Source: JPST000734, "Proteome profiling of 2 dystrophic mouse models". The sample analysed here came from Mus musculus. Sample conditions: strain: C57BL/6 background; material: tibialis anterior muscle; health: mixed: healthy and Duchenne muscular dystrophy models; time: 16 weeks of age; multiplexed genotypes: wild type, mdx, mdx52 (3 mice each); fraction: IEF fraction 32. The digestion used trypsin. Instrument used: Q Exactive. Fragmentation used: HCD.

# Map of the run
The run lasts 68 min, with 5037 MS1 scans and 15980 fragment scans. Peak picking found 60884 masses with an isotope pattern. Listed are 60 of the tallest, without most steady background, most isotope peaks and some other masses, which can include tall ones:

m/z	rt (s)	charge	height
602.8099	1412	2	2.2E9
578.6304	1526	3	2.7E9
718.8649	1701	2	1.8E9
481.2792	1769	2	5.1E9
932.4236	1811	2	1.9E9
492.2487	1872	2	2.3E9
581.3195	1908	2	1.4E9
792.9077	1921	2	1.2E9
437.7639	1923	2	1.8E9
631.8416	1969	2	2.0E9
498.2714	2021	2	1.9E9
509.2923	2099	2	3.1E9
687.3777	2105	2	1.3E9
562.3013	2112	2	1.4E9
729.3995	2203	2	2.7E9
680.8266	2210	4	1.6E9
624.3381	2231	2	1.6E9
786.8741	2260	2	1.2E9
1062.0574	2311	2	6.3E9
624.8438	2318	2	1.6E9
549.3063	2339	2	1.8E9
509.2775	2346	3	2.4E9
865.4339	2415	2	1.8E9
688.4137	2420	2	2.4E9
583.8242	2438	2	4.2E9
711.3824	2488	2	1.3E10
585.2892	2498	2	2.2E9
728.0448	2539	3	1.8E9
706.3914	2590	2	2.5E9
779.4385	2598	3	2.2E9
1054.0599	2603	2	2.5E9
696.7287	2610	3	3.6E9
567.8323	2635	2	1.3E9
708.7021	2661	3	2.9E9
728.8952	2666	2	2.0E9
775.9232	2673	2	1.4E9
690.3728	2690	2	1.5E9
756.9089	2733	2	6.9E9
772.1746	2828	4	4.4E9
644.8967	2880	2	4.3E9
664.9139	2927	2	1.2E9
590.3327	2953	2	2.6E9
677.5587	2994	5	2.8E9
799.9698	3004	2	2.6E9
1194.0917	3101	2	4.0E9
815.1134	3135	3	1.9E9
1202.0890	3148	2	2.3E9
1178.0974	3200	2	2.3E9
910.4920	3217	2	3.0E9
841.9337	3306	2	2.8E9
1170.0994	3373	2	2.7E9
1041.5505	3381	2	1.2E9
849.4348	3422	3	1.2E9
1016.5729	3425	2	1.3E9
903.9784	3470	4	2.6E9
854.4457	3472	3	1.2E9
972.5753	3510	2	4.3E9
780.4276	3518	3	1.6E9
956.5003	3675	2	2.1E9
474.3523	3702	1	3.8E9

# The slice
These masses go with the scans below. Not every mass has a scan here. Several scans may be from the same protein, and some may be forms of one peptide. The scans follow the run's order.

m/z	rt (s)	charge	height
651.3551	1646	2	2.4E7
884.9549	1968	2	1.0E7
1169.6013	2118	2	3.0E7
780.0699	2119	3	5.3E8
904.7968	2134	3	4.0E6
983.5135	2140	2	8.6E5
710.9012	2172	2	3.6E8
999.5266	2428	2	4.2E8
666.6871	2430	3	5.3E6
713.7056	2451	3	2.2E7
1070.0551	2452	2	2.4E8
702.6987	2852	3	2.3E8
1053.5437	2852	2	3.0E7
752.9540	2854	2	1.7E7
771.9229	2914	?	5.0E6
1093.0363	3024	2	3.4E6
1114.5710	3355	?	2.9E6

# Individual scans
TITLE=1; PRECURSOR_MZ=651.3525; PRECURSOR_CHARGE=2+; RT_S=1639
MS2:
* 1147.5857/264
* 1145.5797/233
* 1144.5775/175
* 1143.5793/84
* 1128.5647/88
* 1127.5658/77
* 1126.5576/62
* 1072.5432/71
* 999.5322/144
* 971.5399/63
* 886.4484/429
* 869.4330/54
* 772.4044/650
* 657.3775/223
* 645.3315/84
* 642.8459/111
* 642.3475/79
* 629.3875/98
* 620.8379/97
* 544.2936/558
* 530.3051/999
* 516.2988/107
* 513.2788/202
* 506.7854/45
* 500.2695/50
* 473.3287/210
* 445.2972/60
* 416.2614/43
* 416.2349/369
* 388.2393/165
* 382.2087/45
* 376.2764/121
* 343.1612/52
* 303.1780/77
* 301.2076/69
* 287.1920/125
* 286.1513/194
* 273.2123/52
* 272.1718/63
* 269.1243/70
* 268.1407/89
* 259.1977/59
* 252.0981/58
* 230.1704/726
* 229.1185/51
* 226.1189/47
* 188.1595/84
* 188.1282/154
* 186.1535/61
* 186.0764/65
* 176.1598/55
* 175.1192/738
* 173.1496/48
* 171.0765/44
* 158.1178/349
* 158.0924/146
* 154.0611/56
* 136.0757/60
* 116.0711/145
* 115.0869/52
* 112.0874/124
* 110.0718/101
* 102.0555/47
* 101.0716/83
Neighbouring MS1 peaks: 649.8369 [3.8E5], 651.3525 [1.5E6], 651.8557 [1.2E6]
Interpreted peaks: {"y1 +R": 175.12, "y2 +Q": 303.18, "y3 +L": 416.26, "y4 +N": 530.31, "y5 +D": 645.33, "b1 +[TMT6plex]-G": 287.19, "b2 +E": 416.23, "b3 +Q": 544.29, "b4 +I": 657.38, "b5 +D": 772.40, "b6 +N": 886.45, "b7 +L": 999.53, "y1-NH3": 158.09, "y2-NH3": 286.15, "y4-NH3": 513.28, "a1": 259.20, "a2": 388.24, "a3": 516.30, "a4": 629.39, "a7": 971.54, "p-H2O++": 642.35, "p-NH3++": 642.85, "internal-ID": 229.12, "internal-IDN": 343.16, "imm(Q)": 101.07, "imm(E)": 102.06, "imm(R-NH3)": 112.09, "tag ion": 230.17}
Peptide matches: {"[TMT6plex]-GEQIDNLQR": "99%"}
Protein: Myosin-4 (Myh4, Q5SX39) (or a close relative)

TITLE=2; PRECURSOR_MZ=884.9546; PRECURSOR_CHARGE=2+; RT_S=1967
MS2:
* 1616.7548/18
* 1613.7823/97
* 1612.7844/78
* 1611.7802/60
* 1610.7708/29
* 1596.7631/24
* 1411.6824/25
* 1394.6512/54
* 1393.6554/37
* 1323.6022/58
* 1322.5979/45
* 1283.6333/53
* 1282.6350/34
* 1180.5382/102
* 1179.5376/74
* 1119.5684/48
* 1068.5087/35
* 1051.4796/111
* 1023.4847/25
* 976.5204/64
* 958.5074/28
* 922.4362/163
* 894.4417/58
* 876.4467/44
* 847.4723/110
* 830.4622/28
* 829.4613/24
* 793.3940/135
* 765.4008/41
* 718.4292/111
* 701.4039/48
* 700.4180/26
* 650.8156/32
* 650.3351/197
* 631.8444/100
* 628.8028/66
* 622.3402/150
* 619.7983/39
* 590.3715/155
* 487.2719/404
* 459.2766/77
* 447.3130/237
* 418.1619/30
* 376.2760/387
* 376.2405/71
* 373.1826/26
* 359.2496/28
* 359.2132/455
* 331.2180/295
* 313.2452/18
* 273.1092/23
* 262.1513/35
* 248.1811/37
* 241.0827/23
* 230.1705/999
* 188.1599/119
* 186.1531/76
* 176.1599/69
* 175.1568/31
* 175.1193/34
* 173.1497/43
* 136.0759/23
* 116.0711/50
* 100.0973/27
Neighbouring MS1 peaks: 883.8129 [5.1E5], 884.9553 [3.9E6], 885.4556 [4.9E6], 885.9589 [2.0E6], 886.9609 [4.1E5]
Interpreted peaks: {"y1 +K[TMT6plex]": 376.28, "y2 +A": 447.31, "y3 +E[Methyl]": 590.37, "y4 +Q": 718.43, "y5 +E": 847.47, "y6 +E": 976.52, "y7 +E[Methyl]": 1119.57, "y8 +Y": 1282.64, "b1 +[TMT6plex]-E": 359.21, "b2 +Q": 487.27, "b3 +Y": 650.34, "b4 +E[Methyl]": 793.39, "b5 +E": 922.44, "b6 +E": 1051.48, "b7 +Q": 1179.54, "b8 +E[Methyl]": 1322.60, "y1-NH3": 359.25, "y4-H2O": 700.42, "y4-NH3": 701.40, "y5-H2O": 829.46, "y6-H2O": 958.51, "a1": 331.22, "a2": 459.28, "a3": 622.34, "a4": 765.40, "a5": 894.44, "a6": 1023.48, "p-NH3++": 876.45, "internal-E[Methyl]E": 273.11, "imm(Y)": 136.08, "tag ion": 230.17, "b7 iso1": 1180.54, "y8 iso1": 1283.63, "b8 iso1": 1323.60}
Peptide matches: {"[TMT6plex]-EQYE[Methyl]EEQE[Methyl]AK[TMT6plex]": "90%"}
Protein: Myosin-4 (Myh4, Q5SX39) (or a close relative)

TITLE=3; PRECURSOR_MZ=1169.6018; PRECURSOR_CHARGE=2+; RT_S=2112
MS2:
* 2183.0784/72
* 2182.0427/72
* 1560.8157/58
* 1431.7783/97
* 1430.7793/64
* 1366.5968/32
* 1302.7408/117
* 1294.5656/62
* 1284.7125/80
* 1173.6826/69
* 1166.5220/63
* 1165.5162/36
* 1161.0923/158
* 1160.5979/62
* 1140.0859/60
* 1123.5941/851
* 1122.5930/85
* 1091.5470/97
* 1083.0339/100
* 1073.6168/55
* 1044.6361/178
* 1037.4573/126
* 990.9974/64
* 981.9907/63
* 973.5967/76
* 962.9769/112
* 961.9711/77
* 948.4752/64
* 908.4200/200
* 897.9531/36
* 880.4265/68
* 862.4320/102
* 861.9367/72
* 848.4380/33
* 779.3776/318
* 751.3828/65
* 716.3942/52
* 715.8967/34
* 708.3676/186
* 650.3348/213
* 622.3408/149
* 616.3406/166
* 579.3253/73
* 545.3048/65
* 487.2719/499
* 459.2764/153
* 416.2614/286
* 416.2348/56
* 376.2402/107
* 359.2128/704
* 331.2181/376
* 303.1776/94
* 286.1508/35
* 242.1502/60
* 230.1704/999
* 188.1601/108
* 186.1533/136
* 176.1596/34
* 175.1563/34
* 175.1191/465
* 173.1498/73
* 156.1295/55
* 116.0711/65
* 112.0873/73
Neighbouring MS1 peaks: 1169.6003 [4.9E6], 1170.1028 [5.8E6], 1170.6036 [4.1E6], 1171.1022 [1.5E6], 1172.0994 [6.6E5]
Against scan 2, this peptide measures about 569.29 Da heavier. Recurring here: that scan's b1, b2 and b3.
Interpreted peaks: {"y1 +R": 175.12, "y2 +Q": 303.18, "y3 +L": 416.26, "y4 +E": 545.30, "y5 +A": 616.34, "y6 +K[TMT6plex]": 973.60, "y7 +A": 1044.64, "y8 +E": 1173.68, "y10 +EQ": 1430.78, "y10++": 715.90, "b1 +[TMT6plex]-E": 359.21, "b2 +Q": 487.27, "b3 +Y": 650.33, "b4 +E": 779.38, "b5 +E": 908.42, "b6 +E": 1037.46, "b7 +Q": 1165.52, "b8 +E": 1294.57, "b10++ +AK[TMT6plex]": 861.94, "b12++ +AE": 961.97, "y2-NH3": 286.15, "y9-NH3": 1284.71, "y14-NH3++": 981.99, "a1": 331.22, "a2": 459.28, "a3": 622.34, "a4": 751.38, "a5": 880.43, "p-H2O++": 1160.60, "p-NH3++": 1161.09, "internal-LQ": 242.15, "imm(R-NH3)": 112.09, "tag ion": 230.17, "y10++ iso1": 716.39, "b10++ iso1": 862.43, "y10 iso1": 1431.78}
Peptide matches: {"[TMT6plex]-EQYEEEQEAK[TMT6plex]AELQR": "99%"}
Protein: Myosin-4 (Myh4, Q5SX39) (or a close relative)

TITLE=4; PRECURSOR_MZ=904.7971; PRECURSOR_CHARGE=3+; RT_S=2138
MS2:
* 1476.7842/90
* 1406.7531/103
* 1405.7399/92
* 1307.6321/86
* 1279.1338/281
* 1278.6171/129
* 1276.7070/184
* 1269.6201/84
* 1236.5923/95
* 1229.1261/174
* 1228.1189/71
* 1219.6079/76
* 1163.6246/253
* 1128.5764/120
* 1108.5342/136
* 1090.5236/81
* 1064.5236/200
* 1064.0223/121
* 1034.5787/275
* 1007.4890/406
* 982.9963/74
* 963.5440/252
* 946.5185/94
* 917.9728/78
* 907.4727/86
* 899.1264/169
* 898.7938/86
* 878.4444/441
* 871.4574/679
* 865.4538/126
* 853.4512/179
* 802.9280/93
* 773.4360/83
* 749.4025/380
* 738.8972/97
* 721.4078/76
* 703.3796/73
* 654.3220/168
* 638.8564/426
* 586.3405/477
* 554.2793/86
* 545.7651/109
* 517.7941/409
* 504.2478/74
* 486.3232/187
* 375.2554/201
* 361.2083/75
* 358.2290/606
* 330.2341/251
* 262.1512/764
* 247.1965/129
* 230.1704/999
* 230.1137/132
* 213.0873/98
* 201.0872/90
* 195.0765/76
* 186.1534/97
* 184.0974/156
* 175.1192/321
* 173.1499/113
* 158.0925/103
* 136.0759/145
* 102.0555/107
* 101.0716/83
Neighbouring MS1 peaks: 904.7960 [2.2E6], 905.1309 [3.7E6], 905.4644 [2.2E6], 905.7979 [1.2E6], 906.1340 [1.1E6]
Interpreted peaks: {"y1 +R": 175.12, "y2 +S": 262.15, "y6": 963.54, "y7 +A": 1034.58, "y7++": 517.79, "y8 +E": 1163.62, "y9 +L": 1276.71, "y9++": 638.86, "y10 +E": 1405.74, "y10++": 703.38, "y11 +A": 1476.78, "y11++": 738.90, "y12++ +Q": 802.93, "y13++ +T": 853.45, "y14++ +E": 917.97, "y16++ +YE": 1064.02, "b1 +[TMT6plex]-Q": 358.23, "b2 +K[Succinyl]": 586.34, "b3 +Y": 749.40, "b4 +E": 878.44, "b5 +E": 1007.49, "b5++": 504.25, "b6 +T": 1108.53, "b7 +Q": 1236.59, "b8 +A": 1307.63, "b8++": 654.32, "y1-NH3": 158.09, "y6-NH3": 946.52, "b6-H2O": 1090.52, "b6-H2O++": 545.77, "a1": 330.23, "a3": 721.41, "p-H2O+++": 898.79, "p-NH3+++": 899.13, "internal-AE": 201.09, "internal-TQ": 230.11, "internal-QK[TMT6plex]": 486.32, "imm(Q)": 101.07, "imm(E)": 102.06, "imm(Y)": 136.08, "tag ion": 230.17, "y16++ iso1": 1064.52, "y10 iso1": 1406.75}
Peptide matches: {"[TMT6plex]-QK[Succinyl]YEETQAELEASQK[TMT6plex]ESR": "90%"}
Protein: Myosin-4 (Myh4, Q5SX39)

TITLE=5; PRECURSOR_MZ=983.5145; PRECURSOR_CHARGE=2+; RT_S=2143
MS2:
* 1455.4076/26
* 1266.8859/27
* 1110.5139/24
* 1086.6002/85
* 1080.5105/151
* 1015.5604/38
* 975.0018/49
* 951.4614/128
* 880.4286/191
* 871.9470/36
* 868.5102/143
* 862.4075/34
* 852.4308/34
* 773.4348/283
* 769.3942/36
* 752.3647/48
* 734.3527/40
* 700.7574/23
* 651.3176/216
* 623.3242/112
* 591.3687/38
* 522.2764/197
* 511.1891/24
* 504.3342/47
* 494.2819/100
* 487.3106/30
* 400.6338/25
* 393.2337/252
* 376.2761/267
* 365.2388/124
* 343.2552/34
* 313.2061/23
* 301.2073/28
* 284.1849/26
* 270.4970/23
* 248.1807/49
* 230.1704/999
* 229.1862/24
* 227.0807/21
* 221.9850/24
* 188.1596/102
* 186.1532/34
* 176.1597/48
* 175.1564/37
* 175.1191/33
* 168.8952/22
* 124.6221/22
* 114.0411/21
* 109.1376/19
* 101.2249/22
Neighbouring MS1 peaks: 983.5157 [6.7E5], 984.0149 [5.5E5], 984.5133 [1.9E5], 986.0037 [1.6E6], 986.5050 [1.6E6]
Interpreted peaks: {"y1 +K[TMT6plex]": 376.28, "y2 +Q": 504.33, "y3 +S": 591.37, "y5 +E[Dehydrated]A": 773.43, "y7 +EL": 1015.56, "y8 +A": 1086.60, "b1 +[TMT6plex]-Y": 393.23, "b2 +E": 522.28, "b3 +E": 651.32, "b4 +T": 752.36, "b5 +Q": 880.43, "b6 +A": 951.46, "b7 +E": 1080.51, "y2-NH3": 487.31, "y6-H2O": 868.51, "b4-H2O": 734.35, "b5-H2O": 862.41, "a1": 365.24, "a2": 494.28, "a3": 623.32, "a5": 852.43, "p-NH3++": 975.00, "tag ion": 230.17}
Peptide matches: {"[TMT6plex]-YEETQAELE[Dehydrated]ASQK[TMT6plex]": "80%", "[TMT6plex]-YEETQAELEAS[Dehydrated]QK[TMT6plex]": "10%"}
Protein: Myosin-4 (Myh4, Q5SX39)

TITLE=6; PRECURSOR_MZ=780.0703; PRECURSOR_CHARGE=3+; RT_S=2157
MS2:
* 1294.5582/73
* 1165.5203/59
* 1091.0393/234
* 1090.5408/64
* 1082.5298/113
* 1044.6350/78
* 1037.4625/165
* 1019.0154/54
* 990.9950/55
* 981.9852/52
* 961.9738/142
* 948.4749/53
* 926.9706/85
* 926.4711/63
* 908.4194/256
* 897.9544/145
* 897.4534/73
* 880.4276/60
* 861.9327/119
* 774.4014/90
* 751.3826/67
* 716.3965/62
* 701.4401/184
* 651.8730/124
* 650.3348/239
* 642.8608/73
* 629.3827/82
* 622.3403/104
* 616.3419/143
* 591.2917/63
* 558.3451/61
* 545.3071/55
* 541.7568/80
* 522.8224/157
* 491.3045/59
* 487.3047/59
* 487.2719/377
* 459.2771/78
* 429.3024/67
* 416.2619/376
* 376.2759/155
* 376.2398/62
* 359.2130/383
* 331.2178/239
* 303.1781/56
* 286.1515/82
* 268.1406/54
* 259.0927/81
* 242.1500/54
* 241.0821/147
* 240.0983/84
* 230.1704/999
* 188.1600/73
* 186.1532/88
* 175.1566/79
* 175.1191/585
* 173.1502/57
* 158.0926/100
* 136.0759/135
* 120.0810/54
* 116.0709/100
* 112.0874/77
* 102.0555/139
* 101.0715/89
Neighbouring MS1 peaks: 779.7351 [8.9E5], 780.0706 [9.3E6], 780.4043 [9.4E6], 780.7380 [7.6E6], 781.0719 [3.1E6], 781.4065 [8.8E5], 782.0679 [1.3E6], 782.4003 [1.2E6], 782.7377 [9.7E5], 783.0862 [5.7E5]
The same neutral mass as scan 3, in a different charge state. Shared peaks include scan 3's b10++, b12++, y1, y2, y3, y4, y5 and y7.
Interpreted peaks: {"y1 +R": 175.12, "y2 +Q": 303.18, "y3 +L": 416.26, "y4 +E": 545.31, "y5 +A": 616.34, "y6++ +K[TMT6plex]": 487.30, "y7 +A": 1044.64, "y7++": 522.82, "y13++": 926.47, "b1 +[TMT6plex]-E": 359.21, "b2 +Q": 487.27, "b3 +Y": 650.33, "b5 +EE": 908.42, "b6 +E": 1037.46, "b7 +Q": 1165.52, "b8 +E": 1294.56, "b10++ +AK[TMT6plex]": 861.93, "b11++ +A": 897.45, "b12++ +E": 961.97, "y1-NH3": 158.09, "y2-NH3": 286.15, "y9-NH3++": 642.86, "y14-NH3++": 981.99, "a1": 331.22, "a2": 459.28, "a3": 622.34, "a5": 880.43, "p-NH3+++": 774.40, "internal-EE-H2O": 241.08, "internal-LQ": 242.15, "internal-EE": 259.09, "internal-AK[TMT6plex]": 429.30, "internal-EAK[TMT6plex]": 558.35, "internal-EAK[TMT6plex]A": 629.38, "imm(Q)": 101.07, "imm(E)": 102.06, "imm(R-NH3)": 112.09, "imm(Y)": 136.08, "tag ion": 230.17, "b11++ iso1": 897.95, "y13++ iso1": 926.97}
Peptide matches: {"[TMT6plex]-EQYEEEQEAK[TMT6plex]AELQR": "99%"}
Protein: Myosin-4 (Myh4, Q5SX39) (or a close relative)

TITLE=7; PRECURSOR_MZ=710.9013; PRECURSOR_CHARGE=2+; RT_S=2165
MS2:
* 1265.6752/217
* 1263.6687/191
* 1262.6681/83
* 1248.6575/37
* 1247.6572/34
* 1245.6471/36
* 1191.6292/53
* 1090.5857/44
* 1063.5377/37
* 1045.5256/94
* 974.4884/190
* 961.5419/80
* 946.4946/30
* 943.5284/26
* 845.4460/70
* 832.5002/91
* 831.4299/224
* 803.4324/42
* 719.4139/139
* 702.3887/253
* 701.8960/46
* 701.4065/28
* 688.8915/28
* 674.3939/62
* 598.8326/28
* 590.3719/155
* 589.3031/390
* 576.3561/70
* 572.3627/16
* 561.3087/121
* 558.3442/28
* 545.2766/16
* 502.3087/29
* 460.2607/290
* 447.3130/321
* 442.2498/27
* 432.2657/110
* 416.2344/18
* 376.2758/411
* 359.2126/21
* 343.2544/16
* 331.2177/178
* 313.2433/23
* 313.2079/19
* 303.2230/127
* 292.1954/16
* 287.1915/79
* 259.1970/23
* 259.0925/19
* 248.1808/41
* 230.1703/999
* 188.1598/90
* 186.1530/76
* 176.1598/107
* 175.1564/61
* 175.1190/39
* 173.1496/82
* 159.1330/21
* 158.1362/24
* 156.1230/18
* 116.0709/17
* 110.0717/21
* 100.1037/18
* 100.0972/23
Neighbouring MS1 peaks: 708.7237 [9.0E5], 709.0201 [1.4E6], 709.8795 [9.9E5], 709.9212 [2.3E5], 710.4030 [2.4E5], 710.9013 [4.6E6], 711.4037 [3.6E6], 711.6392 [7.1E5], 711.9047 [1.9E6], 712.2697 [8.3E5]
Interpreted peaks: {"y1 +K[TMT6plex]": 376.28, "y2 +A": 447.31, "y3 +E[Methyl]": 590.37, "y4 +E": 719.41, "y5 +L": 832.50, "y6 +E": 961.54, "y7 +E": 1090.59, "b1 +[TMT6plex]-T": 331.22, "b2 +E": 460.26, "b3 +E": 589.30, "b4 +L": 702.39, "b5 +E": 831.43, "b6 +E[Methyl]": 974.49, "b7 +A": 1045.53, "y3-H2O": 572.36, "y4-H2O": 701.41, "y6-H2O": 943.53, "b2-H2O": 442.25, "a1": 303.22, "a2": 432.27, "a3": 561.31, "a4": 674.39, "a5": 803.43, "a6": 946.49, "p-H2O++": 701.90, "internal-EE": 259.09, "tag ion": 230.17}
Peptide matches: {"[TMT6plex]-TEELEE[Methyl]AK[TMT6plex]": "50%", "[TMT6plex]-TEELE[Methyl]EAK[TMT6plex]": "40%"}
Protein: Myosin-4 (Myh4, Q5SX39) (or a close relative)

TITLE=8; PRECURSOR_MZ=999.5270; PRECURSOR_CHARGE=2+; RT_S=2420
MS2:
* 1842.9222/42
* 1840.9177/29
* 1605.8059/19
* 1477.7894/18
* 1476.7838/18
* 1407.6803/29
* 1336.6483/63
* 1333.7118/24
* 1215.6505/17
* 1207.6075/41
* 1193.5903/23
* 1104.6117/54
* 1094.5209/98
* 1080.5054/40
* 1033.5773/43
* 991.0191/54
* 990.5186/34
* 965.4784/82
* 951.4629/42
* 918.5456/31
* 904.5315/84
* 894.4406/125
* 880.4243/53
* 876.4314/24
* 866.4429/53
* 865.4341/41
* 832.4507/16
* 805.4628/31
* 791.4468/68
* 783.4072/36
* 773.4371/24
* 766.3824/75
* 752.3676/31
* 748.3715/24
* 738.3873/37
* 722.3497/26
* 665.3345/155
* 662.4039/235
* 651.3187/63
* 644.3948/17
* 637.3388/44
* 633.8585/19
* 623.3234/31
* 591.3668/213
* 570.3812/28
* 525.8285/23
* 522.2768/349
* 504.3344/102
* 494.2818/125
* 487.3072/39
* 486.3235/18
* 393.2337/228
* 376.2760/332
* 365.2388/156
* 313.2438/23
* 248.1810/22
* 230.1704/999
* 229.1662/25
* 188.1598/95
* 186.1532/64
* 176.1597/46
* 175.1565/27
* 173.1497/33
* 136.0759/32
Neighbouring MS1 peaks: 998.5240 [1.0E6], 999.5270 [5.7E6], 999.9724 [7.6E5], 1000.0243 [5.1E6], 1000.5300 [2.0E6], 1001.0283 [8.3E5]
Interpreted peaks: {"y1 +K[TMT6plex]": 376.28, "y2 +Q": 504.33, "y3 +S": 591.37, "y4 +A": 662.40, "y5 +E": 791.45, "y6 +L": 904.53, "y7 +E": 1033.58, "y8 +A": 1104.61, "y10 +TQ": 1333.71, "y11 +E[Methyl]": 1476.78, "y12 +E": 1605.81, "b1 +[TMT6plex]-Y": 393.23, "b2 +E": 522.28, "b3 +E[Methyl]": 665.33, "b4 +T": 766.38, "b5 +Q": 894.44, "b6 +A": 965.48, "b7 +E": 1094.52, "b8 +L": 1207.61, "b9 +E": 1336.65, "b10 +A": 1407.68, "y2-H2O": 486.32, "y2-NH3": 487.31, "y4-H2O": 644.39, "y5-H2O": 773.44, "y9-NH3": 1215.65, "b4-H2O": 748.37, "b5-H2O": 876.43, "a1": 365.24, "a2": 494.28, "a3": 637.34, "a4": 738.39, "a5": 866.44, "p-H2O++": 990.52, "p-NH3++": 991.02, "imm(Y)": 136.08, "tag ion": 230.17, "y11 iso1": 1477.79}
Peptide matches: {"[TMT6plex]-YEE[Methyl]TQAELEASQK[TMT6plex]": "90%"}
Protein: Myosin-4 (Myh4, Q5SX39)

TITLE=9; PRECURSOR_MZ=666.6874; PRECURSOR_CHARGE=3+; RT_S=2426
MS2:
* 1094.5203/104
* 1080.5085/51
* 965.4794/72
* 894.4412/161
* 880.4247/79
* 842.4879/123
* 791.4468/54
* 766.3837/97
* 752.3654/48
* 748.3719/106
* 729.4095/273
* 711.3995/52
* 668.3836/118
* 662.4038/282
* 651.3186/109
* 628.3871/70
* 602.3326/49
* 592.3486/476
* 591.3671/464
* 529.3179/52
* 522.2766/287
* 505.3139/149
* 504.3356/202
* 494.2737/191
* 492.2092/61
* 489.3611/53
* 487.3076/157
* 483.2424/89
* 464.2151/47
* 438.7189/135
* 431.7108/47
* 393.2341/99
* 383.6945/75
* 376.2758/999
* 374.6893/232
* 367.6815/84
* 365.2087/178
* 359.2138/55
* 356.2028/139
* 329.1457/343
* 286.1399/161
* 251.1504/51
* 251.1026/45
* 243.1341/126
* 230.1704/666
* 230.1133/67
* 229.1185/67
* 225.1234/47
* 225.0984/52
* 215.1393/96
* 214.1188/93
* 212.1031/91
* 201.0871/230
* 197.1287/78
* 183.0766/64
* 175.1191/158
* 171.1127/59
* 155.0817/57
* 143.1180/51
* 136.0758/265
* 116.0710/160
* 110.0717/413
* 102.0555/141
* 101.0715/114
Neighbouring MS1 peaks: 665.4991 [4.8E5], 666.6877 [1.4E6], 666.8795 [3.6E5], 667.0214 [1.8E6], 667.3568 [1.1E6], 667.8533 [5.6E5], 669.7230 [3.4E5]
The same neutral mass as scan 8, at another charge and at about the same time. Shared peaks include that scan's b5, b6, b7, y1, y2, y3, y4 and y5.
Interpreted peaks: {"y1 +K[TMT6plex]": 376.28, "y2 +Q": 504.34, "y3 +S": 591.37, "y4 +A": 662.40, "y5 +E": 791.45, "b1 +[TMT6plex]-Y": 393.23, "b2 +E": 522.28, "b4 +E[Methyl]T": 766.38, "b5 +Q": 894.44, "b6 +A": 965.48, "b7 +E": 1094.52, "y2-NH3": 487.31, "b4-H2O": 748.37, "internal-QAE": 329.15, "imm(Q)": 101.07, "imm(E)": 102.06, "imm(Y)": 136.08, "tag ion": 230.17}
Peptide matches: {"[TMT6plex]-YEE[Methyl]TQAELEASQK[TMT6plex]": "55%"}
Protein: Myosin-4 (Myh4, Q5SX39), if the peptide is right

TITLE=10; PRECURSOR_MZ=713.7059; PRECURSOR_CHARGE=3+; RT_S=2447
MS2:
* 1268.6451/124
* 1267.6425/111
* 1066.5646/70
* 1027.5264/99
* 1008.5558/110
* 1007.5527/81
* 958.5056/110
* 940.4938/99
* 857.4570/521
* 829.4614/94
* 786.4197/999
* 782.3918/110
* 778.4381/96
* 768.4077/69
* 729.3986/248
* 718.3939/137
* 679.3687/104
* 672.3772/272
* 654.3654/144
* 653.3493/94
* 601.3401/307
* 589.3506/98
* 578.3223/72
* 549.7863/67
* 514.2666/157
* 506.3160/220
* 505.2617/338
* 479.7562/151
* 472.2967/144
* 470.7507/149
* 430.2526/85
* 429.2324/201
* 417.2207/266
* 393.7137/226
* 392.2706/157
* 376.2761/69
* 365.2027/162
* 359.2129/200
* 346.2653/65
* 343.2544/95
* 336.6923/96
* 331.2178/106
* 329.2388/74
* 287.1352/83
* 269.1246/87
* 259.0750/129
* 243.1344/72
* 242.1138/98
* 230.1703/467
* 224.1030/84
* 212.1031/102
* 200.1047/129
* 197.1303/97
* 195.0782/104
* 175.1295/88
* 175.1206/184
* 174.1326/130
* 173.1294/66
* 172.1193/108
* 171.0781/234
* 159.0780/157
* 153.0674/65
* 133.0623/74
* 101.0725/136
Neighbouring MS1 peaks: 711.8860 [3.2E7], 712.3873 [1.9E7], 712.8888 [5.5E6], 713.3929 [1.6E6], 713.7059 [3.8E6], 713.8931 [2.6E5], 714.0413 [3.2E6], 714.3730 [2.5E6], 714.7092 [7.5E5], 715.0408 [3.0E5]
Interpreted peaks: {"y1 +K[TMT6plex]": 376.28, "y3 +M[Dioxidation]N": 653.35, "y4 +E": 782.39, "b1 +[TMT6plex]-L": 343.25, "b2 +E": 472.30, "b3 +E": 601.34, "b4 +A": 672.38, "b5 +G": 729.40, "b6 +G": 786.42, "b7 +A": 857.46, "b8 +T": 958.51, "b4-H2O": 654.37, "b6-H2O": 768.41, "b8-H2O": 940.49, "b9-H2O": 1027.53, "a7": 829.46, "internal-SAQ-H2O": 269.12, "internal-SAQ": 287.14, "imm(Q)": 101.07, "tag ion": 230.17}
Peptide matches: {"[TMT6plex]-LEEAGGATSAQIEM[Dioxidation]NK[TMT6plex]": "90%"}
Protein: Myosin-4 (Myh4, Q5SX39) (or a close relative)

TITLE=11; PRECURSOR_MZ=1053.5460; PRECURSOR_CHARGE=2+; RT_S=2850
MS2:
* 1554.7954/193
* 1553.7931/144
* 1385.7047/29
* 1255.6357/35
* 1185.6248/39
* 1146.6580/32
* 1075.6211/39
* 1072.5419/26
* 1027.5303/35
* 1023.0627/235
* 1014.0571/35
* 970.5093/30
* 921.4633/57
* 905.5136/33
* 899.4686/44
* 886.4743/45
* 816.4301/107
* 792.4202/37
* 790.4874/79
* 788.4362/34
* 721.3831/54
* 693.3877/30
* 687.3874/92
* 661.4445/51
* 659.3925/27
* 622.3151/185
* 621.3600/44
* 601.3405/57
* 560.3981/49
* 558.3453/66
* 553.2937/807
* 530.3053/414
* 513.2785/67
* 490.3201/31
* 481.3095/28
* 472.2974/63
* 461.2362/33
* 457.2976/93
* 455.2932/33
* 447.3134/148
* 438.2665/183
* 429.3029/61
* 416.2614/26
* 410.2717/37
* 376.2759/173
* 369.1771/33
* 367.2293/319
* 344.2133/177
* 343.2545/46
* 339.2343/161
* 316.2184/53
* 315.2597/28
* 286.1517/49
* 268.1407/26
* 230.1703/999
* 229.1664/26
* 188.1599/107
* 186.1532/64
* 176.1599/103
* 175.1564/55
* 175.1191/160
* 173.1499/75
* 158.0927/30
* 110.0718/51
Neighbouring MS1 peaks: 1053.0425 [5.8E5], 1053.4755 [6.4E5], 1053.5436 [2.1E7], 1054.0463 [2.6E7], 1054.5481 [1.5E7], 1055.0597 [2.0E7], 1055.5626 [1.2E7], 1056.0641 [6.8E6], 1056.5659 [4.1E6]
Compared with scan 1, the neutral mass is about 804.39 Da heavier. The peaks in common include that scan's y1, y3 and y4.
Interpreted peaks: {"y1 +R": 175.12, "y3 +LQ": 416.26, "y4 +N": 530.31, "y7 +QID": 886.47, "y9 +GE": 1072.54, "y10 +L": 1185.62, "y12 +AE": 1385.70, "y14 +S[Dehydrated]V": 1553.79, "b1 +[TMT6plex]-H": 367.23, "b2 +A": 438.27, "b3 +D": 553.29, "b4 +S[Dehydrated]": 622.32, "b5 +V": 721.38, "b6 +A": 792.42, "b7 +E": 921.46, "y1-NH3": 158.09, "y2-NH3": 286.15, "y4-NH3": 513.28, "a1": 339.23, "a2": 410.27, "a5": 693.39, "internal-S[Dehydrated]VAE": 369.18, "imm(H)": 110.07, "tag ion": 230.17, "y14 iso1": 1554.80}
Peptide matches: {"[TMT6plex]-HADS[Dehydrated]VAELGEQIDNLQR": "90%"}
Protein: Myosin-4 (Myh4, Q5SX39) (or a close relative)

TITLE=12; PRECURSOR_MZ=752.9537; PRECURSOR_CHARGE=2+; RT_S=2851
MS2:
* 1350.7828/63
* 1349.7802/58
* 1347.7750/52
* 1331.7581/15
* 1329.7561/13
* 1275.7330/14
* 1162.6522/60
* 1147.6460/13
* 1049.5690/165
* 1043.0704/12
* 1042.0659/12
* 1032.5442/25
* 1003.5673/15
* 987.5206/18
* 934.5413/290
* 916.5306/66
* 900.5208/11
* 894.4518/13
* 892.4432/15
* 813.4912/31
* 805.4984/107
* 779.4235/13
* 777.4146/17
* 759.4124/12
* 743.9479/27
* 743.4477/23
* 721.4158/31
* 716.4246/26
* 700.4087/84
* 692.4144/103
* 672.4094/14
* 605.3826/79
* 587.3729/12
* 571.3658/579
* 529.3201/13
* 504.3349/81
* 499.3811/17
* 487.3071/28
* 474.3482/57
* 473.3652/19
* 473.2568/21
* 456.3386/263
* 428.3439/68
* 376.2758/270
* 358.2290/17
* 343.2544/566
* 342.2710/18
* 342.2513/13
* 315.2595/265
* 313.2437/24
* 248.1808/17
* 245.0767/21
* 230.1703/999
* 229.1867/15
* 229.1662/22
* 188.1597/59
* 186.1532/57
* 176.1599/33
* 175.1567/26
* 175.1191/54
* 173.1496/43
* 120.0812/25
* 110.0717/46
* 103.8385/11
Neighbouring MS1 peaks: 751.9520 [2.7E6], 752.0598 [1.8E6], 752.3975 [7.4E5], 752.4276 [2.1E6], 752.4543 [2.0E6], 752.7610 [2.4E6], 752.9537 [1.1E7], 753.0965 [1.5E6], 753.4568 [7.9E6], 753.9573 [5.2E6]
Interpreted peaks: {"y1 +K[TMT6plex]": 376.28, "y2 +Q": 504.33, "y3 +T": 605.38, "y4 +S": 692.41, "y5 +L": 805.50, "y6 +E": 934.54, "y7 +N[Deamidated]": 1049.57, "y8 +I": 1162.65, "b1 +[TMT6plex]-L": 343.25, "b2 +I": 456.34, "b3 +N[Deamidated]": 571.37, "b4 +E": 700.41, "b5 +L": 813.49, "b6 +S": 900.52, "y2-NH3": 487.31, "y3-H2O": 587.37, "y6-H2O": 916.53, "y7-NH3": 1032.54, "a1": 315.26, "a2": 428.34, "a4": 672.41, "p-H2O++": 743.95, "internal-N[Deamidated]E": 245.08, "tag ion": 230.17}
Peptide matches: {"[TMT6plex]-LIN[Deamidated]ELSTQK[TMT6plex]": "99%"}
Protein: Myosin-4 (Myh4, Q5SX39)

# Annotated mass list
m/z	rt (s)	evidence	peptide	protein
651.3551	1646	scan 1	[TMT6plex]-GEQIDNLQR	Myh4 (or a close relative)
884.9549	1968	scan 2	[TMT6plex]-EQYE[Methyl]EEQE[Methyl]AK[TMT6plex]	Myh4 (or a close relative)
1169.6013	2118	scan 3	[TMT6plex]-EQYEEEQEAK[TMT6plex]AELQR	Myh4 (or a close relative)
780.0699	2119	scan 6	[TMT6plex]-EQYEEEQEAK[TMT6plex]AELQR	Myh4 (or a close relative)
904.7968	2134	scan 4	[TMT6plex]-QK[Succinyl]YEETQAELEASQK[TMT6plex]ESR	Myh4
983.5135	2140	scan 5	[TMT6plex]-YEETQAELE[Dehydrated]ASQK[TMT6plex] (site uncertain)	Myh4
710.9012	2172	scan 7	[TMT6plex]-TEELEE[Methyl]AK[TMT6plex] (site uncertain)	Myh4 (or a close relative)
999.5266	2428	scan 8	[TMT6plex]-YEE[Methyl]TQAELEASQK[TMT6plex]	Myh4
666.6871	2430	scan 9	[TMT6plex]-YEE[Methyl]TQAELEASQK[TMT6plex] (uncertain)	Myh4, if the peptide is right
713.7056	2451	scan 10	[TMT6plex]-LEEAGGATSAQIEM[Dioxidation]NK[TMT6plex]	Myh4 (or a close relative)
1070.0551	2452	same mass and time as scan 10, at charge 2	[TMT6plex]-LEEAGGATSAQIEM[Dioxidation]NK[TMT6plex]	Myh4 (or a close relative)
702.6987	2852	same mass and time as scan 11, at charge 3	[TMT6plex]-HADS[Dehydrated]VAELGEQIDNLQR	Myh4 (or a close relative)
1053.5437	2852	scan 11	[TMT6plex]-HADS[Dehydrated]VAELGEQIDNLQR	Myh4 (or a close relative)
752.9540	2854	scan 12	[TMT6plex]-LIN[Deamidated]ELSTQK[TMT6plex]	Myh4
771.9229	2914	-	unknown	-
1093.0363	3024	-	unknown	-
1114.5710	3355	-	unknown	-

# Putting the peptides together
- Scans 1, 2, 3, 4, 5, 6, 7, 8, 10, 11 and 12: 9 peptides of Myosin-4 (Myh4, Q5SX39). These scans cover residues 1154-1169, 1200-1216, 1273-1281, 1349-1363, 1387-1394 and 1462-1479 of its 1939 residues. 6 of the peptides could also come from a close relative. Scan 9 may belong here too.